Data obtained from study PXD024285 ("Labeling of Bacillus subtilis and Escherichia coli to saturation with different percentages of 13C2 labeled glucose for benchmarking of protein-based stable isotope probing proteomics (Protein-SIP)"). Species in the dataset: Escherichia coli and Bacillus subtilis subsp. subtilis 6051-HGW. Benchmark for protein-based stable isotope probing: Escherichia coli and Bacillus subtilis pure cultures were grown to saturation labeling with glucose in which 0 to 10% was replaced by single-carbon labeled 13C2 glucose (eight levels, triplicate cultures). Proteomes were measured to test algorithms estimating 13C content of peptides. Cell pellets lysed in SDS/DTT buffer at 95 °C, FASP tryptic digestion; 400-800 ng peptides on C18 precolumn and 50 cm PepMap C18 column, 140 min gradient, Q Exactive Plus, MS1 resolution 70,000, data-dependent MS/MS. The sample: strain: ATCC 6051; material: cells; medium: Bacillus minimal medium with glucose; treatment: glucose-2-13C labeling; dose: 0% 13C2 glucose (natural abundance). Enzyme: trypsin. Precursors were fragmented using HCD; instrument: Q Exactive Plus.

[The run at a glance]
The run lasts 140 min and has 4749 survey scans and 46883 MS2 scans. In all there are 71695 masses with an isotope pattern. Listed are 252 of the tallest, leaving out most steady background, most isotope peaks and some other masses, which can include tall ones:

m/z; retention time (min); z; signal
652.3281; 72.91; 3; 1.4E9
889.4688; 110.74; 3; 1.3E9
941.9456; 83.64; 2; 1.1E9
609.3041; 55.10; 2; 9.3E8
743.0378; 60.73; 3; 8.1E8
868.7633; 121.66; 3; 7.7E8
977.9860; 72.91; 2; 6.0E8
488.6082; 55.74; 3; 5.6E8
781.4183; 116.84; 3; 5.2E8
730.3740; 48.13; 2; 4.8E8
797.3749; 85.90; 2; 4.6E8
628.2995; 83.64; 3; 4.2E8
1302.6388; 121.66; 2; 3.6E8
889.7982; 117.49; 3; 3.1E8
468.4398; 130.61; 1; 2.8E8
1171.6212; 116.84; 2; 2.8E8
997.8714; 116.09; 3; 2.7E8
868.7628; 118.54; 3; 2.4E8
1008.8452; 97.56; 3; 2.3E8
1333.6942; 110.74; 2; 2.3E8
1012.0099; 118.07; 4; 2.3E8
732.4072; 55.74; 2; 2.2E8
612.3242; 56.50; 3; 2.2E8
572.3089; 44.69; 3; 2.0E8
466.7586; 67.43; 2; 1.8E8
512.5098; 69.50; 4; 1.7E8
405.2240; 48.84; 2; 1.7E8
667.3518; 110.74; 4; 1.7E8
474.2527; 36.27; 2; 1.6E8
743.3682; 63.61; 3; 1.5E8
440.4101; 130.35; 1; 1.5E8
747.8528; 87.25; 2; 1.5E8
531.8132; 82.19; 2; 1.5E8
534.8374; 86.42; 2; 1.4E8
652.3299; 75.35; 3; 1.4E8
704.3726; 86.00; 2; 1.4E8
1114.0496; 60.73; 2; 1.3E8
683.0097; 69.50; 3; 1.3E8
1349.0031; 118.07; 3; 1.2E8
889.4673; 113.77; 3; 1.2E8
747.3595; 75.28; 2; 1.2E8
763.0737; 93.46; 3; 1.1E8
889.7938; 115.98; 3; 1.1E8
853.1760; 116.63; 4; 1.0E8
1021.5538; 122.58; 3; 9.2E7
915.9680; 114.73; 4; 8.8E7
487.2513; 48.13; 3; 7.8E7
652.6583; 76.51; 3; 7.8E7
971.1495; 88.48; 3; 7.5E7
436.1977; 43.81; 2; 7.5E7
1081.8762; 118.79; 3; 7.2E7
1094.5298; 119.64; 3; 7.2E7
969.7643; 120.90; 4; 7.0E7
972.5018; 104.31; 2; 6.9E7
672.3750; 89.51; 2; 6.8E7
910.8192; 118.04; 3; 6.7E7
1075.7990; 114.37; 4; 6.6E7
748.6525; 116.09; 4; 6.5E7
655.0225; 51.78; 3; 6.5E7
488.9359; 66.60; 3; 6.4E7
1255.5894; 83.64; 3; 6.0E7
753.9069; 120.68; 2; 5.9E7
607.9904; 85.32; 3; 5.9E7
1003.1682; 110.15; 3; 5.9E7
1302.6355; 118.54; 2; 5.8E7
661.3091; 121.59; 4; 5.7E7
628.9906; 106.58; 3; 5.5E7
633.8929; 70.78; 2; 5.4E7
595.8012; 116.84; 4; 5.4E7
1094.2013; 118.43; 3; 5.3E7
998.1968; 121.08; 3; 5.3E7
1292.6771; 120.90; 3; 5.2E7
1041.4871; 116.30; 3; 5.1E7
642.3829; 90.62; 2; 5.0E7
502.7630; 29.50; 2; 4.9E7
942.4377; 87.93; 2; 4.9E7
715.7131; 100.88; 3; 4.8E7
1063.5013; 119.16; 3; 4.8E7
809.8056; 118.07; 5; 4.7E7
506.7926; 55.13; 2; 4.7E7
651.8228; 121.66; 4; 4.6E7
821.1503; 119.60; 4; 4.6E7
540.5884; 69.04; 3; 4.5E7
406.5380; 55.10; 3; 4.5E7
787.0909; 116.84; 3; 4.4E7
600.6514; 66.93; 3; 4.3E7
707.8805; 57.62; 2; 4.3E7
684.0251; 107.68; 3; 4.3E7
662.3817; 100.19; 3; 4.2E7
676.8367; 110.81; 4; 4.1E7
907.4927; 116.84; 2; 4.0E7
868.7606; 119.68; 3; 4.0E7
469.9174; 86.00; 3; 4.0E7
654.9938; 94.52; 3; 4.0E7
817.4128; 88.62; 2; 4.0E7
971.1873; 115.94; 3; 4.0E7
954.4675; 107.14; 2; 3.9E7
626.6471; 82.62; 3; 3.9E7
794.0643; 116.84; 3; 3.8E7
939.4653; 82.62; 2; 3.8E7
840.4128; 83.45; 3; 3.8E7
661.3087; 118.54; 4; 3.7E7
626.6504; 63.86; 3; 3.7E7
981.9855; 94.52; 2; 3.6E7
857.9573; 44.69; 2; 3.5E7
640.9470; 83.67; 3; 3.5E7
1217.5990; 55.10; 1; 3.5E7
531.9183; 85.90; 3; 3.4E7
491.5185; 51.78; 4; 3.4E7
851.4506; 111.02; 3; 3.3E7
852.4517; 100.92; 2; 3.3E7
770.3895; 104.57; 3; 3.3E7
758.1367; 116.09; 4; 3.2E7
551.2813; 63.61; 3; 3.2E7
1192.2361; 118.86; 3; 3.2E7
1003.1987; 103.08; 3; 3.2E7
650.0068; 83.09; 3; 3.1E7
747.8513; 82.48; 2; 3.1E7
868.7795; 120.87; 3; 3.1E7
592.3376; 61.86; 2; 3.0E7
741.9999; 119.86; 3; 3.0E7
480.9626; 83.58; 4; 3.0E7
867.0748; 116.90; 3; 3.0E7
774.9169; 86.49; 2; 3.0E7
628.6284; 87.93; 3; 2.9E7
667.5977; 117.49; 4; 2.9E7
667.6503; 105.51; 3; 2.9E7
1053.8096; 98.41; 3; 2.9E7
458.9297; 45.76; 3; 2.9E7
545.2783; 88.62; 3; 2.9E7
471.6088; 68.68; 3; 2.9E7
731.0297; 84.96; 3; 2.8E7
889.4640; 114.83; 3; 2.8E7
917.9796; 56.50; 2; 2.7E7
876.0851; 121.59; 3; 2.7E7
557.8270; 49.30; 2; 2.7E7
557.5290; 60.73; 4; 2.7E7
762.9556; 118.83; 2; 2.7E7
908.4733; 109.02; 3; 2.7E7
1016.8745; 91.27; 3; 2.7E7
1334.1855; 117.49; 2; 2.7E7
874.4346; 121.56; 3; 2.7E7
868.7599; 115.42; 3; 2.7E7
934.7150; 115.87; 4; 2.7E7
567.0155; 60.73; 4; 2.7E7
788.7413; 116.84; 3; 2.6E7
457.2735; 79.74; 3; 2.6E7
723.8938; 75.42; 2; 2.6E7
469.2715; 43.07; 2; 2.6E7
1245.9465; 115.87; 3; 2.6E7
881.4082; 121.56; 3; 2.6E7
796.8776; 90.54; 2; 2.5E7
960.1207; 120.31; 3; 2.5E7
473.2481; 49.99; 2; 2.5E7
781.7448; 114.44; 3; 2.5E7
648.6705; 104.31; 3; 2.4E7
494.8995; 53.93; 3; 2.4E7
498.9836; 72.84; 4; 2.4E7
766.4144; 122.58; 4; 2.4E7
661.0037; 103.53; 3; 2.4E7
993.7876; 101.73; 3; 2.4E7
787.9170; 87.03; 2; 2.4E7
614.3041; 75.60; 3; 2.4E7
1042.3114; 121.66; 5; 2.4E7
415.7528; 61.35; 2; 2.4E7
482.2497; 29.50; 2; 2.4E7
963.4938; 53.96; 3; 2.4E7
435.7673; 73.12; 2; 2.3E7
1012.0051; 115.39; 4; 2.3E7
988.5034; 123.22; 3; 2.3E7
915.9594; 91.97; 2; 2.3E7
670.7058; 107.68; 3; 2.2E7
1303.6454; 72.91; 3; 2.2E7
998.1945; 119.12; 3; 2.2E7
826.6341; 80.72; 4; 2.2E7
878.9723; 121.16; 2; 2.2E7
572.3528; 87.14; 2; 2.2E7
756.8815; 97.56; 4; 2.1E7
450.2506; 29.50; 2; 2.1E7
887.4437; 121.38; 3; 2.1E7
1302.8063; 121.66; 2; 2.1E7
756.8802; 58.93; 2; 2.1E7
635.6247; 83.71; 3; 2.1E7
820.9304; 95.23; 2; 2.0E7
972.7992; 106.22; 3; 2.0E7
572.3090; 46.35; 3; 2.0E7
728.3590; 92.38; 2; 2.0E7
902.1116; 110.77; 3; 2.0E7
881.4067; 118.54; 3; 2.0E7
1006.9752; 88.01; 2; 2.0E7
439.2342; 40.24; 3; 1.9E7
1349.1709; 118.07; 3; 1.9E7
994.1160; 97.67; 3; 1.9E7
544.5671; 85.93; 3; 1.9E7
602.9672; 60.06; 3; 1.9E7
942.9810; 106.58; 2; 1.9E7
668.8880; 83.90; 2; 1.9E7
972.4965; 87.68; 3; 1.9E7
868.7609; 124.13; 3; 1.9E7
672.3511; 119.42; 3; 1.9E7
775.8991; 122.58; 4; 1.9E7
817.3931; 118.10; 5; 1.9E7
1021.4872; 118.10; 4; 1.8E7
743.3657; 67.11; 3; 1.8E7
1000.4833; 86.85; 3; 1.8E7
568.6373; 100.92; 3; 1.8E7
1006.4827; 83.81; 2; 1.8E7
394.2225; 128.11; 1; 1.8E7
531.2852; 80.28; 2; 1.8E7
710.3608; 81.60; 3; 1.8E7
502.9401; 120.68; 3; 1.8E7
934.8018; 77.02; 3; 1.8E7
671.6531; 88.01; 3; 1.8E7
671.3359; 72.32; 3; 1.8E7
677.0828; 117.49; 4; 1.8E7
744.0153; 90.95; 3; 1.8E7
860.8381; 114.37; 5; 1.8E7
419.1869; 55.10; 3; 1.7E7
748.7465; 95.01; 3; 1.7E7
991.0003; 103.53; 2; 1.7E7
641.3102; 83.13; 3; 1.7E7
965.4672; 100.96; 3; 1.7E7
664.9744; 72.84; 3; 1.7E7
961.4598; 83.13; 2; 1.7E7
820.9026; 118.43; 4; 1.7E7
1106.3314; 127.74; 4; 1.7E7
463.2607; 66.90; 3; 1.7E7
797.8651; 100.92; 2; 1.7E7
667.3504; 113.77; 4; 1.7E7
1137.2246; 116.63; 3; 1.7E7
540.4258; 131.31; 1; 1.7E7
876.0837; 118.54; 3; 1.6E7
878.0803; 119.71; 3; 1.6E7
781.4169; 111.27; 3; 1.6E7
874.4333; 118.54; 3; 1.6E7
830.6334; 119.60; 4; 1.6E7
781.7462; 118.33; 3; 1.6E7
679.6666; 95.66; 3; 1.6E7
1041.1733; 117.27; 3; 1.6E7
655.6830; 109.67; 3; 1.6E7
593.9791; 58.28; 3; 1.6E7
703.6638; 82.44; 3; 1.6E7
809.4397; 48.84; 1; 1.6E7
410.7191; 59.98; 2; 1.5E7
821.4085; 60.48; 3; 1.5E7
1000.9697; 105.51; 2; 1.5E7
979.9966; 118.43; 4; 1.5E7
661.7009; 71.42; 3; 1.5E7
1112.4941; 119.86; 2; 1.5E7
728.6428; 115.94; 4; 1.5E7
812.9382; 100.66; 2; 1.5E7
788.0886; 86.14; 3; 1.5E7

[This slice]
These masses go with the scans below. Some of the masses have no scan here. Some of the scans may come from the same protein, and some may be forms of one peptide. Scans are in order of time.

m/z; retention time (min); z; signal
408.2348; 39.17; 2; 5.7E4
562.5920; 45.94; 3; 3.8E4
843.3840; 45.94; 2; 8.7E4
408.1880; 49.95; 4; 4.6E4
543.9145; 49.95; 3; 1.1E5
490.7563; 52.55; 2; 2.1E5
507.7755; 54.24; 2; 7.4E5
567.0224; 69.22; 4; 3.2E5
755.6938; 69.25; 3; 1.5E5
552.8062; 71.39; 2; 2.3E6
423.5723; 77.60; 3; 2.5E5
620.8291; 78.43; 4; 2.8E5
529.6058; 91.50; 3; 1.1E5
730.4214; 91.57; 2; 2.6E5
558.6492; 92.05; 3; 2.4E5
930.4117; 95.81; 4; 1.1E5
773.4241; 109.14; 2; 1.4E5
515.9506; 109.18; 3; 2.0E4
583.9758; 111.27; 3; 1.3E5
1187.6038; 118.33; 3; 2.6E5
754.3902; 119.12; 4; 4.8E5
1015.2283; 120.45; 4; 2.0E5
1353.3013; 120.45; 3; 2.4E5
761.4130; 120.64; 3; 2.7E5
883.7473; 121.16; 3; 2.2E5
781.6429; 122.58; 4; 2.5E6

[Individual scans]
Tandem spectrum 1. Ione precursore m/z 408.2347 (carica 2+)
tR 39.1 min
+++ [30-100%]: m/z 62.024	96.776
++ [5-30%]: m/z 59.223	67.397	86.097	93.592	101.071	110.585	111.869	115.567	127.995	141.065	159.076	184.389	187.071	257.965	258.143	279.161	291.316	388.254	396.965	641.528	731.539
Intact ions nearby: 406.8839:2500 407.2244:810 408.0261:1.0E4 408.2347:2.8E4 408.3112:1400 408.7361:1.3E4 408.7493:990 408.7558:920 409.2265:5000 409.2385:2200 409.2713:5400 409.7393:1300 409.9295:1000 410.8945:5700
Sequence: ADQLIQK (leaning, 75%); else something unlisted (doubtful, 25%)
Assigned peaks: 86.097 -> imm. L/I, 101.071 -> imm. Q, 159.076 -> a(2), 187.071 -> b(2), 258.143 -> y(2)-NH3, 388.254 -> y(3)

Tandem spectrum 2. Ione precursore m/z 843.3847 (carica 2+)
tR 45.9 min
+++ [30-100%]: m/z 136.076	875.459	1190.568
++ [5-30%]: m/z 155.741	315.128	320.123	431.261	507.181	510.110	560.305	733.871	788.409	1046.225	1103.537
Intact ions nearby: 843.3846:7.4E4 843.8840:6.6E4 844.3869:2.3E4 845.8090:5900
Sequence: YSSSASNNSDLEAAAAK (fairly confident, 90%)
Assigned peaks: 136.076 -> imm. Y, 320.123 -> b(3)-H2O, 431.261 -> y(5), 560.305 -> y(6), 788.409 -> y(8), 875.459 -> y(9), 1103.537 -> y(11), 1190.568 -> y(12)

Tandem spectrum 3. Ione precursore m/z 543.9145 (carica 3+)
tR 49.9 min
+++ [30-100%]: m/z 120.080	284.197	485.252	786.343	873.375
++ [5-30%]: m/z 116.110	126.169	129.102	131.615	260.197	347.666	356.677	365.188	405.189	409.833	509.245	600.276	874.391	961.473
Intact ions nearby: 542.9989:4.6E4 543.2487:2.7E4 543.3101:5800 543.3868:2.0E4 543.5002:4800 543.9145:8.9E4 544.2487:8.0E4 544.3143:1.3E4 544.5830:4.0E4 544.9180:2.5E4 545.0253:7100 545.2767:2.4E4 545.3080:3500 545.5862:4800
Sequence: KENHTFSGEDYFR (fairly confident, 90%)
Assigned peaks: 120.080 -> imm. F, 485.252 -> y(3), 509.245 -> b(4), 600.276 -> y(4), 786.343 -> y(6), 873.375 -> y(7)

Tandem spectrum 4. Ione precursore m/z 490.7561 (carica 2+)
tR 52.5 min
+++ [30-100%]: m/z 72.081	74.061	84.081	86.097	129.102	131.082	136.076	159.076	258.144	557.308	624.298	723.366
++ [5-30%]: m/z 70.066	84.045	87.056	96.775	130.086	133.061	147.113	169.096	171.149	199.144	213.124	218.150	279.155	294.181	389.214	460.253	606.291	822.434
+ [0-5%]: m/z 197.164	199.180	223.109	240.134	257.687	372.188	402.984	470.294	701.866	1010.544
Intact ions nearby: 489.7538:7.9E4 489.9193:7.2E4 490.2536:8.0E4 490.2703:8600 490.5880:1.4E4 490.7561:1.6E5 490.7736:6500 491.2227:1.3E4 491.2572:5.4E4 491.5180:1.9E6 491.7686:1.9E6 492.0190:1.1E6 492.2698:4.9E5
Sequence: SAVVSAGDFK (confident, 99%)
Assigned peaks: 72.081 -> imm. V, 84.081 -> imm. K-NH3, 129.102 -> y(1)-H2O, 130.086 -> y(1)-NH3, 131.082 -> a(2), 147.113 -> y(1), 159.076 -> b(2), 171.149 -> int(VV-CO), 199.144 -> int(VV), 240.134 -> b(3)-H2O, 258.144 -> b(3), 294.181 -> y(2), 606.291 -> y(6)-H2O, 624.298 -> y(6), 723.366 -> y(7), 822.434 -> y(8)

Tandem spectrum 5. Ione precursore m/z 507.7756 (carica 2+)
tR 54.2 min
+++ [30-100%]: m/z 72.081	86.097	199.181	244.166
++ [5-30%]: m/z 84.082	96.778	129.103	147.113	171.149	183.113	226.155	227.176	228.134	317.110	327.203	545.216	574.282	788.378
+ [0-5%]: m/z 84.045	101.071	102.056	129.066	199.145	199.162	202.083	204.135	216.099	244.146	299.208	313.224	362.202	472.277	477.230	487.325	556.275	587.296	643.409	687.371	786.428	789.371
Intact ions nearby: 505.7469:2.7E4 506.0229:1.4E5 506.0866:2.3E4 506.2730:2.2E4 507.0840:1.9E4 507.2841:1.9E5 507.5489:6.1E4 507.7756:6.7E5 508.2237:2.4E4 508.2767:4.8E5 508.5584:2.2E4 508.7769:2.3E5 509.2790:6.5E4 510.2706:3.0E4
Sequence: LISNDLDPK (confident, 99%)
Assigned peaks: 84.082 -> imm. K-NH3, 86.097 -> imm. L/I, 129.103 -> y(1)-H2O, 147.113 -> y(1), 199.181 -> a(2), 202.083 -> int(SN), 226.155 -> y(2)-H2O, 227.176 -> b(2), 244.166 -> y(2), 317.110 -> int(SND), 472.277 -> y(4), 788.378 -> y(7)

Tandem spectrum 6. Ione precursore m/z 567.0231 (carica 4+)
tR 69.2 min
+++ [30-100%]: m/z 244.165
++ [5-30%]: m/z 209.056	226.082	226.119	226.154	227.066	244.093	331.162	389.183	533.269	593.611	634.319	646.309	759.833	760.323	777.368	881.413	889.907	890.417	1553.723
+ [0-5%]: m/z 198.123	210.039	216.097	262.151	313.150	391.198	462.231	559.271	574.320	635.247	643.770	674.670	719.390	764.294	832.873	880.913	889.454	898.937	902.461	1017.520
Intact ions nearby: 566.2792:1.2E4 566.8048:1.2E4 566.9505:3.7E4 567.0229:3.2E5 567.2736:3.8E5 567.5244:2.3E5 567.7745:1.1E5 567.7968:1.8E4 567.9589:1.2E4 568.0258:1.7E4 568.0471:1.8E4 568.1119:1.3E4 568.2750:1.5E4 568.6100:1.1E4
Sequence: DQPQYMDELKQSIDSKDPK (fairly confident, 90%)
Assigned peaks: 198.123 -> int(QP-CO), 216.097 -> a(2), 226.082 -> b(2)-H2O, 226.119 -> int(QP), 226.154 -> y(2)-H2O, 227.066 -> b(2)-NH3, 244.093 -> b(2), 244.165 -> y(2), 313.150 -> a(3), 331.162 -> int(DSK), 389.183 -> int(PQY), 574.320 -> y(5), 635.247 -> int(PQYMD), 674.670 -> y(17)(3+), 764.294 -> int(PQYMDE), 889.454 -> y(8), 889.907 -> b(15)(2+), 890.417 -> y(15)-NH3(2+), 898.937 -> y(15)(2+), 1017.520 -> y(9)

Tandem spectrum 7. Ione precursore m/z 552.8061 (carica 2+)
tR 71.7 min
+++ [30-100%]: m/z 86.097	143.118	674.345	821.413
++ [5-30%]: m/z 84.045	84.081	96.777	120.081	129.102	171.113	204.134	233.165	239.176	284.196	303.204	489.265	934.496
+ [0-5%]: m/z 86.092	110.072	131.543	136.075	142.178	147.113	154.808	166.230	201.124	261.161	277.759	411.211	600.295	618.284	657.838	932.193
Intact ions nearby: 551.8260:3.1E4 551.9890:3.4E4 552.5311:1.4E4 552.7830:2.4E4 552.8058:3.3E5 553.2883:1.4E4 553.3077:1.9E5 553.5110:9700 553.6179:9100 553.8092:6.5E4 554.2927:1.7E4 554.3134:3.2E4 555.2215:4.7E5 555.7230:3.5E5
Sequence: GLLFGQGEVGK (confident, 99%)
Assigned peaks: 84.045 -> imm. E-H2O, 84.081 -> imm. K-NH3, 86.097 -> imm. L/I, 120.081 -> imm. F, 129.102 -> y(1)-H2O, 143.118 -> a(2), 147.113 -> y(1), 171.113 -> b(2), 204.134 -> y(2), 233.165 -> int(LF-CO), 261.161 -> int(LF), 284.196 -> b(3), 303.204 -> y(3), 411.211 -> y(8)(2+), 489.265 -> y(5), 600.295 -> y(6)-NH3, 674.345 -> y(7), 821.413 -> y(8), 934.496 -> y(9)

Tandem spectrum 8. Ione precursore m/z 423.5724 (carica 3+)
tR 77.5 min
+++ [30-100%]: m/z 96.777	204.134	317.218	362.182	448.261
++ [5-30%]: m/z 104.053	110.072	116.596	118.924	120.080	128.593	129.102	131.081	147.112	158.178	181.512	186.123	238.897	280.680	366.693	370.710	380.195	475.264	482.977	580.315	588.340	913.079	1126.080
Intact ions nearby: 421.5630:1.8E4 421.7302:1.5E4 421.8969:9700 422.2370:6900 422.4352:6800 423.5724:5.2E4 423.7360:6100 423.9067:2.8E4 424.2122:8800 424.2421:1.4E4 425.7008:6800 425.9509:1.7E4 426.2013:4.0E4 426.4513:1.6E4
Sequence: ELHLLNTMLGK (confident, 99%)
Assigned peaks: 104.053 -> imm. M, 110.072 -> imm. H, 129.102 -> y(1)-H2O, 147.112 -> y(1), 186.123 -> y(2)-H2O, 204.134 -> y(2), 317.218 -> y(3), 362.182 -> b(3)-H2O, 380.195 -> b(3), 448.261 -> y(4), 475.264 -> b(4)-H2O

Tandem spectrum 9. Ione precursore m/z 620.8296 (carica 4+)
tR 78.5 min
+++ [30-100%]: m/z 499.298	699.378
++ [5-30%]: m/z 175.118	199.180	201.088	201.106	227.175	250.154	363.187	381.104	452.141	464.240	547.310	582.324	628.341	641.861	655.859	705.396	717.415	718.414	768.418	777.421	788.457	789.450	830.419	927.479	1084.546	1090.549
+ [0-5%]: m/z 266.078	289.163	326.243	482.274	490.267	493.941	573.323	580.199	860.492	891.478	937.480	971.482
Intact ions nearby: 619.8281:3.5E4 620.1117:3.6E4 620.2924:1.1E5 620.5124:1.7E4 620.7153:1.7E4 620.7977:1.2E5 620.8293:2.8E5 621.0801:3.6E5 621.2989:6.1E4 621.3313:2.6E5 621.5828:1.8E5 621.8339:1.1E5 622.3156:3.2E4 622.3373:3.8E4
Sequence: LLVDKGHTDIAFVSGPMAEPINR (confident, 99%)
Assigned peaks: 175.118 -> y(1), 199.180 -> a(2), 201.088 -> int(AE), 227.175 -> b(2), 250.154 -> y(4)(2+), 289.163 -> y(2), 326.243 -> b(3), 464.240 -> y(8)(2+), 482.274 -> y(4)-NH3, 490.267 -> b(9)(2+), 499.298 -> y(4), 573.323 -> b(11)-H2O(2+), 582.324 -> b(11)(2+), 628.341 -> y(5), 655.859 -> b(12)(2+), 699.378 -> y(6), 705.396 -> b(13)(2+), 768.418 -> b(15)-H2O(2+), 777.421 -> b(15)(2+), 830.419 -> y(7), 927.479 -> y(8)

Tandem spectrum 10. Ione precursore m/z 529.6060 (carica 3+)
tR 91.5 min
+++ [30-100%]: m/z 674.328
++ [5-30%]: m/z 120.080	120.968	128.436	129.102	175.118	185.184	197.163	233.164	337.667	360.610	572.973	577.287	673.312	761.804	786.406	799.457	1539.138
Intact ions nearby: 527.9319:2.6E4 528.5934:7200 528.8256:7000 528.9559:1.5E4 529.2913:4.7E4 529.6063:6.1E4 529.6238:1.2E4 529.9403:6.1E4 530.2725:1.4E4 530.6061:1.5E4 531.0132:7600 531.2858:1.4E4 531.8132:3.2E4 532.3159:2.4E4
Sequence: VEIGQC[Carbamidomethyl]LIPELC[Carbamidomethyl]R (fairly confident, 90%)
Assigned peaks: 175.118 -> y(1), 337.667 -> y(5)(2+), 577.287 -> y(4), 674.328 -> y(5)

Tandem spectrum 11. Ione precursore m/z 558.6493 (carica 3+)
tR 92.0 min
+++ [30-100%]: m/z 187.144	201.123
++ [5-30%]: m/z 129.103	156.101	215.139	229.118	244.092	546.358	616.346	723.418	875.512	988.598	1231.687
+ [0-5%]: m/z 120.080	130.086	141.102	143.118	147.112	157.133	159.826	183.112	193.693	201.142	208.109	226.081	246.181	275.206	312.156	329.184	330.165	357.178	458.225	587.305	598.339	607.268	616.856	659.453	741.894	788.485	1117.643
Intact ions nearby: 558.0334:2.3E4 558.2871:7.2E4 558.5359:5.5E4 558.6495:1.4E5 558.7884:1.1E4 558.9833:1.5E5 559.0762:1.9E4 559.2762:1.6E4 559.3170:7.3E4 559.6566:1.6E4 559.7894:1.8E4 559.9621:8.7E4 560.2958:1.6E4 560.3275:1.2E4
Sequence: DITINELSEITGIKK (confident, 99%)
Assigned peaks: 129.103 -> y(1)-H2O, 130.086 -> y(1)-NH3, 147.112 -> y(1), 187.144 -> int(IT-CO), 201.123 -> a(2), 215.139 -> int(IT), 226.081 -> int(NE-H2O), 229.118 -> b(2), 244.092 -> int(NE), 275.206 -> y(2), 312.156 -> b(3)-H2O, 330.165 -> b(3), 357.178 -> int(INE), 458.225 -> int(TINE), 546.358 -> y(5), 616.346 -> y(11)(2+), 723.418 -> y(13)(2+), 788.485 -> y(7), 875.512 -> y(8), 988.598 -> y(9), 1117.643 -> y(10), 1231.687 -> y(11)

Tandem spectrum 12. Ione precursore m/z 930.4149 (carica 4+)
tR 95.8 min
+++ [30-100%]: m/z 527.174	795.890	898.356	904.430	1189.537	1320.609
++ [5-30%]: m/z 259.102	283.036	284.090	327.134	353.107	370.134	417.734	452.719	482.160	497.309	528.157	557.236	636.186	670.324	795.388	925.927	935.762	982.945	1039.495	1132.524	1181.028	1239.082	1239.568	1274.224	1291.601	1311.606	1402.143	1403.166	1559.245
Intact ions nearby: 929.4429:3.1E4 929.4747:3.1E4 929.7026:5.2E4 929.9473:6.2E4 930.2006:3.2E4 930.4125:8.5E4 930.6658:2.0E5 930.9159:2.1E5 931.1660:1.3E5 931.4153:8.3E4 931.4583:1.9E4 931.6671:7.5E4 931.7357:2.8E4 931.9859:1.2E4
Sequence: EGDNESGNLYYVNWLDWKDETGQTPHLC[Carbamidomethyl]YSK (fairly confident, 90%)
Assigned peaks: 259.102 -> int(SGN), 284.090 -> b(3)-H2O, 327.134 -> int(YY), 452.719 -> y(7)(2+), 527.174 -> b(5)-H2O, 528.157 -> b(5)-NH3, 557.236 -> y(4), 670.324 -> y(5), 898.356 -> b(9)-H2O, 904.430 -> y(7), 925.927 -> prec-H2O(4+), 982.945 -> y(16)(2+), 1039.495 -> y(17)(2+), 1132.524 -> y(18)(2+), 1181.028 -> y(19)-NH3(2+), 1189.537 -> y(19)(2+), 1239.082 -> y(20)(2+), 1291.601 -> y(11), 1311.606 -> y(21)-H2O(2+), 1320.609 -> y(21)(2+), 1402.143 -> y(22)(2+)

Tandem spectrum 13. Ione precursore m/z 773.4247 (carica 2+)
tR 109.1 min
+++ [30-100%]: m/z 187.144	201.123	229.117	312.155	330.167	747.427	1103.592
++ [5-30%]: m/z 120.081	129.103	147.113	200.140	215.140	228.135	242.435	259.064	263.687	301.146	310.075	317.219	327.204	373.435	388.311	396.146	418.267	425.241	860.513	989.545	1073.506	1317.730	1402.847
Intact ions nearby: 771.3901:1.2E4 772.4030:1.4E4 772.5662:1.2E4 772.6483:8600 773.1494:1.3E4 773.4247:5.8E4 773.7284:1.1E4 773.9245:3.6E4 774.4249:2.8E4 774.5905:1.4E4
Compared with scan 11, the neutral mass is about 128.09 Da lighter. Shared peaks include that scan's b(2), b(3) and y(1). Shifted by that mass: that scan's y(5) to 418.267 (y(4) here), y(8) to 747.427 (y(7) here), y(9) to 860.513 (y(8) here), y(10) to 989.545 (y(9) here), y(11) to 1103.592 (y(10) here).
Sequence: DITINELSEITGIK (confident, 99%)
Assigned peaks: 129.103 -> y(1)-H2O, 147.113 -> y(1), 187.144 -> int(IT-CO), 200.140 -> int(IN-CO), 201.123 -> a(2), 215.140 -> int(IT), 228.135 -> int(IN), 229.117 -> b(2), 312.155 -> b(3)-H2O, 317.219 -> y(3), 330.167 -> b(3), 418.267 -> y(4), 425.241 -> b(4)-H2O, 747.427 -> y(7), 860.513 -> y(8), 989.545 -> y(9), 1103.592 -> y(10), 1317.730 -> y(12)

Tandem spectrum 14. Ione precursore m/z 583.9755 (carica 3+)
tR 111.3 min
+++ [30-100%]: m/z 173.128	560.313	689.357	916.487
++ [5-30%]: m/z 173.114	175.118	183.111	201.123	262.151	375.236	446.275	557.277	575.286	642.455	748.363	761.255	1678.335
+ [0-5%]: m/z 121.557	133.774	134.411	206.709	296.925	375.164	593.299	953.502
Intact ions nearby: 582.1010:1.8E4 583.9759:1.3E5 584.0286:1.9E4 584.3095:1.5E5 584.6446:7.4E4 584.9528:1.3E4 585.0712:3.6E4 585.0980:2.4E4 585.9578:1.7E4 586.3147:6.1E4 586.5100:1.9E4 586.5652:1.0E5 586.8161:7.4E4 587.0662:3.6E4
Sequence: SLFSGTIQNLENALSR (confident, 99%)
Assigned peaks: 173.128 -> a(2), 175.118 -> y(1), 183.111 -> b(2)-H2O, 201.123 -> b(2), 262.151 -> y(2), 375.236 -> y(3), 446.275 -> y(4), 560.313 -> y(5), 575.286 -> b(6)-H2O, 593.299 -> b(6), 689.357 -> y(6), 916.487 -> y(8)

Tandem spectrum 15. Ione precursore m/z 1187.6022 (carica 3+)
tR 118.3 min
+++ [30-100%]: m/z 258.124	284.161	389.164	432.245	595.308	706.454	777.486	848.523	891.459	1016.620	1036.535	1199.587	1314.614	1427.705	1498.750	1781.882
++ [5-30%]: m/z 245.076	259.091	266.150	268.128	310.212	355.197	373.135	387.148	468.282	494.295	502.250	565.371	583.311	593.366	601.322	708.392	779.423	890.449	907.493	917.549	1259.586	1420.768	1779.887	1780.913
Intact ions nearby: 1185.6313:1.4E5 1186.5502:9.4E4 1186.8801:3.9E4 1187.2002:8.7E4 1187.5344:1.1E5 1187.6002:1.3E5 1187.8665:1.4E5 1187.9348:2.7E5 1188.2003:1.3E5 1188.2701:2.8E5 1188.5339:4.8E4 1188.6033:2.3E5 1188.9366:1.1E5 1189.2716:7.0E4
Sequence: SPVPIVLAASVEEQEETPSVAIDYEQAIYDAVK (confident, 99%)
Assigned peaks: 259.091 -> int(EE), 266.150 -> b(3)-H2O, 284.161 -> b(3), 310.212 -> int(VPI), 355.197 -> int(PSVA), 387.148 -> int(EEQ), 432.245 -> y(4), 468.282 -> int(PSVAI), 494.295 -> b(5), 565.371 -> a(6), 583.311 -> int(PSVAID), 593.366 -> b(6), 595.308 -> y(5), 706.454 -> b(7), 708.392 -> y(6), 777.486 -> b(8), 779.423 -> y(7), 848.523 -> b(9), 890.449 -> y(8)-NH3, 891.459 -> y(16)(2+), 907.493 -> y(8), 917.549 -> b(10)-H2O, 1016.620 -> b(11)-H2O, 1036.535 -> y(9), 1199.587 -> y(10), 1314.614 -> y(11), 1420.768 -> b(14), 1427.705 -> y(12), 1498.750 -> y(13), 1779.887 -> b(17), 1781.882 -> y(16)

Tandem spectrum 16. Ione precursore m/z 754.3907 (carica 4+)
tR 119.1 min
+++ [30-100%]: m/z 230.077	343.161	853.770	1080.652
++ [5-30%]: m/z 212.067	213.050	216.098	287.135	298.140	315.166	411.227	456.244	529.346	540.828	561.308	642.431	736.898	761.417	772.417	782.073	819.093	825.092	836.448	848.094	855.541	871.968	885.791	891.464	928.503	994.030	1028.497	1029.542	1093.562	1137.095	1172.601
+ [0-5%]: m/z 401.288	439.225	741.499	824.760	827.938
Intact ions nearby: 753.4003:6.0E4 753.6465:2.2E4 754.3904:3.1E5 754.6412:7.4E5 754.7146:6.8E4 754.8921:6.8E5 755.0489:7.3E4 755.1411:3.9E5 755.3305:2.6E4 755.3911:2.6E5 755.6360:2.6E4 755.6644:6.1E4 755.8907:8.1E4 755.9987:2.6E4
Sequence: unknown

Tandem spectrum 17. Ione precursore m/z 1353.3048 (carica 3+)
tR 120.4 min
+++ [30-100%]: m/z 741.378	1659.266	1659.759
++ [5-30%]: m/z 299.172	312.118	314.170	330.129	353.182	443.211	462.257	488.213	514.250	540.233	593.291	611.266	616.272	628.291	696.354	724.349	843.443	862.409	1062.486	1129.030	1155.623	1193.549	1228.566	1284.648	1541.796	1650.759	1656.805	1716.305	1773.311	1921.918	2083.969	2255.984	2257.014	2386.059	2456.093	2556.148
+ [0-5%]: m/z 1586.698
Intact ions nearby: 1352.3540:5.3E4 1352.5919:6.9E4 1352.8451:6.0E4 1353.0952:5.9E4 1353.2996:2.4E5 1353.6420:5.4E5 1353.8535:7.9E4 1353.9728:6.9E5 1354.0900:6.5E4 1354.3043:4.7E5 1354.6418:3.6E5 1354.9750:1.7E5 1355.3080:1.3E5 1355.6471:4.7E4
Sequence: ALEEANLPFNEQFVAEGDYTYDSGLEALQHLMSLDK (fairly confident, 90%)
Assigned peaks: 299.172 -> int(ANL), 312.118 -> int(EEA-H2O), 314.170 -> b(3), 330.129 -> int(EEA), 443.211 -> b(4), 462.257 -> y(4), 488.213 -> int(PFNE), 514.250 -> b(5), 593.291 -> y(5), 611.266 -> b(6)-NH3, 616.272 -> int(PFNEQ), 628.291 -> b(6), 724.349 -> b(7)-NH3, 741.378 -> b(7), 843.443 -> y(7), 1155.623 -> y(10), 1228.566 -> b(11), 1284.648 -> y(11), 1541.796 -> y(14), 1650.759 -> y(29)-NH3(2+), 1656.805 -> y(15), 1659.266 -> y(29)(2+), 1659.759 -> y(29)(2+) M+1, 2083.969 -> y(18), 2456.093 -> y(22)

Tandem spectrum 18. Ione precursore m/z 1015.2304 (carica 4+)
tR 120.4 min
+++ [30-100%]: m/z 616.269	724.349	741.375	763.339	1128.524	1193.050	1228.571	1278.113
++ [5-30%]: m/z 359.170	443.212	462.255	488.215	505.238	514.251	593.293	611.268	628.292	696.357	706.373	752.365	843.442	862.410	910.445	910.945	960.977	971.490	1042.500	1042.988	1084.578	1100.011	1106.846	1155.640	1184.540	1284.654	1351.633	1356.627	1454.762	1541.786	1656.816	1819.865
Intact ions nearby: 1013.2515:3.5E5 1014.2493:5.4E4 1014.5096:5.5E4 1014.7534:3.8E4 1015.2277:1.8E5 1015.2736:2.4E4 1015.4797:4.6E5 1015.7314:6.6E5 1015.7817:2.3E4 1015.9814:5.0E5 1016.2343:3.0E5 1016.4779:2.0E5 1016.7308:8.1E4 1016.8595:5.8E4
The same neutral mass as scan 17, at another charge and at about the same time. The peaks in common include scan 17's b(7), b(11), y(4), y(5), y(7), y(11), y(14) and y(15).
Sequence: ALEEANLPFNEQFVAEGDYTYDSGLEALQHLMSLDK (confident, 99%)
Assigned peaks: 359.170 -> int(PFN), 443.212 -> b(4), 462.255 -> y(4), 488.215 -> int(PFNE), 514.251 -> b(5), 593.293 -> y(5), 611.268 -> b(6)-NH3, 616.269 -> int(PFNEQ), 628.292 -> b(6), 706.373 -> y(6), 724.349 -> b(7)-NH3, 741.375 -> b(7), 763.339 -> int(PFNEQF), 843.442 -> y(7), 910.445 -> y(16)(2+), 910.945 -> y(16)(2+) M+1, 960.977 -> y(17)(2+), 971.490 -> y(8), 1042.500 -> y(18)(2+), 1084.578 -> y(9), 1100.011 -> y(19)(2+), 1128.524 -> y(20)(2+), 1184.540 -> y(21)-NH3(2+), 1193.050 -> y(21)(2+), 1228.571 -> b(11), 1278.113 -> y(23)(2+), 1284.654 -> y(11), 1351.633 -> y(24)(2+), 1356.627 -> b(12), 1454.762 -> y(13), 1541.786 -> y(14), 1656.816 -> y(15), 1819.865 -> y(16)

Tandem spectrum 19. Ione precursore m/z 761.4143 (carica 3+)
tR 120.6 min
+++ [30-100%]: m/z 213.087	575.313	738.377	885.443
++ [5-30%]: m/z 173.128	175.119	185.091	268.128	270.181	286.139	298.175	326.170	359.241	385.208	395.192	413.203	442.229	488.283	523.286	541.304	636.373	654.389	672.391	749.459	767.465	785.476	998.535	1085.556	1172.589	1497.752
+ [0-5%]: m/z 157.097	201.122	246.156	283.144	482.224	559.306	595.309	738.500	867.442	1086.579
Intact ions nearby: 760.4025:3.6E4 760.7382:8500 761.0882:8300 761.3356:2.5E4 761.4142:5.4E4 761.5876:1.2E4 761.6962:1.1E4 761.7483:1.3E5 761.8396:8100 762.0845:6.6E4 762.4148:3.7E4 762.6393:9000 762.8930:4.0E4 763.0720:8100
Sequence: TTTVGVIIPDISSIFYSELAR (confident, 99%)
Assigned peaks: 157.097 -> int(VG), 173.128 -> int(TV-CO), 175.119 -> y(1), 185.091 -> b(2)-H2O, 201.122 -> int(TV), 213.087 -> int(PD), 246.156 -> y(2), 270.181 -> int(GVI), 286.139 -> b(3)-H2O, 326.170 -> int(IPD), 359.241 -> y(3), 385.208 -> b(4)-H2O, 413.203 -> int(PDIS), 442.229 -> b(5)-H2O, 488.283 -> y(4), 541.304 -> b(6)-H2O, 559.306 -> b(6), 575.313 -> y(5), 654.389 -> b(7)-H2O, 672.391 -> b(7), 738.377 -> y(6), 767.465 -> b(8)-H2O, 785.476 -> b(8), 867.442 -> y(7)-H2O, 885.443 -> y(7), 998.535 -> y(8), 1085.556 -> y(9), 1172.589 -> y(10), 1497.752 -> y(13)

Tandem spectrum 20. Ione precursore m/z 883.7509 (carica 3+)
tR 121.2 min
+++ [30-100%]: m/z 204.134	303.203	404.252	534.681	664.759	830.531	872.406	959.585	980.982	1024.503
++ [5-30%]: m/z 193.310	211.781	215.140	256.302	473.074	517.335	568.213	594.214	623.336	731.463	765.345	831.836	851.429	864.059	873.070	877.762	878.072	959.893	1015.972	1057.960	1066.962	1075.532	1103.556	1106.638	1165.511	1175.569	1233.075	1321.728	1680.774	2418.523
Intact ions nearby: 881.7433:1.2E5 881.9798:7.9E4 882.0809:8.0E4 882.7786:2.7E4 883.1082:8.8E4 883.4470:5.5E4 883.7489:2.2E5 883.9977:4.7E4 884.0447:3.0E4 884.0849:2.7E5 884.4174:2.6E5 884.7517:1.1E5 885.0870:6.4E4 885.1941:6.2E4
Sequence: unassigned

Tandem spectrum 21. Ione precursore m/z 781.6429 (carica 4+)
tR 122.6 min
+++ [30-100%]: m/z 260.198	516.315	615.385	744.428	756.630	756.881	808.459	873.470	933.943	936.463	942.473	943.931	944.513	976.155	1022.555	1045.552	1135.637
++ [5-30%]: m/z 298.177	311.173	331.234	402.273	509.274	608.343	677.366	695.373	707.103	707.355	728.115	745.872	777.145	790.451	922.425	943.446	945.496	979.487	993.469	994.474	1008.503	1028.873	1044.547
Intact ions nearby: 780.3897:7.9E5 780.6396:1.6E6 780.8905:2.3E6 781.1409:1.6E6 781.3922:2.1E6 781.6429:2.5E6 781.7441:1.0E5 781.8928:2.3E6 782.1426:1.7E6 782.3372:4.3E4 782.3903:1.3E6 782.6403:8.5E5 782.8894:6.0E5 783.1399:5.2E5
Sequence: no reliable match

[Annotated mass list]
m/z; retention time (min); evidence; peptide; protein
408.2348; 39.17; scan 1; ADQLIQK (uncertain); sdpC, if the peptide is right
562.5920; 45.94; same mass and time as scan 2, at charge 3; YSSSASNNSDLEAAAAK; sdpC
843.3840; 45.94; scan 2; YSSSASNNSDLEAAAAK; sdpC
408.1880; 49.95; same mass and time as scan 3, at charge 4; KENHTFSGEDYFR; sdpC
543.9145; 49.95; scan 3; KENHTFSGEDYFR; sdpC
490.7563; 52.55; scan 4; SAVVSAGDFK; rpmI
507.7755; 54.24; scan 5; LISNDLDPK; sdpC
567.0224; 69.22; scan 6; DQPQYMDELKQSIDSKDPK; sdpC
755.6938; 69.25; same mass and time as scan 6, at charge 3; DQPQYMDELKQSIDSKDPK; sdpC
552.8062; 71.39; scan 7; GLLFGQGEVGK; sdpC
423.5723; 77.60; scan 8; ELHLLNTMLGK; ccpA
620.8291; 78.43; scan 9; LLVDKGHTDIAFVSGPMAEPINR; ccpA
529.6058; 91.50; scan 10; VEIGQC[Carbamidomethyl]LIPELC[Carbamidomethyl]R; yopS
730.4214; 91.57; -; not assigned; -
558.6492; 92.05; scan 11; DITINELSEITGIKK; yopS
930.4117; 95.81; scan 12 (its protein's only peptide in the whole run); EGDNESGNLYYVNWLDWKDETGQTPHLC[Carbamidomethyl]YSK; yjcN (rests on one peptide)
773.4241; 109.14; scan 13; DITINELSEITGIK; yopS
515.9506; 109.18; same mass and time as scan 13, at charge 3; DITINELSEITGIK; yopS
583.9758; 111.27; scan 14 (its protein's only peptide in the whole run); SLFSGTIQNLENALSR; flgB (rests on one peptide)
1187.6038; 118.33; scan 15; SPVPIVLAASVEEQEETPSVAIDYEQAIYDAVK; ccpA
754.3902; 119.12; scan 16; not assigned; -
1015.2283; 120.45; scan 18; ALEEANLPFNEQFVAEGDYTYDSGLEALQHLMSLDK; ccpA
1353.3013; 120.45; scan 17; ALEEANLPFNEQFVAEGDYTYDSGLEALQHLMSLDK; ccpA
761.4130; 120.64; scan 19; TTTVGVIIPDISSIFYSELAR; ccpA
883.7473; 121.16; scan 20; not assigned; -
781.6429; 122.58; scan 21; not assigned; -

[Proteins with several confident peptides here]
- Scans 2, 3, 5, 6 and 7: 5 peptides of Sporulation delaying protein C (sdpC, O34344). These scans cover residues 33-65, 89-107 and 180-196 of its 203 residues. Scan 1 may belong here too.
- Scans 8, 9, 15, 17, 18 and 19: 5 peptides of Catabolite control protein A (ccpA, P25144). These scans cover residues 61-81, 106-116, 139-194 and 204-239 of its 334 residues.
- Scans 10, 11 and 13: 3 peptides of SPbeta prophage-derived uncharacterized HTH-type transcriptional regulator YopS (yopS, O34766). These scans cover residues 4-16 and 19-33 of its 74 residues.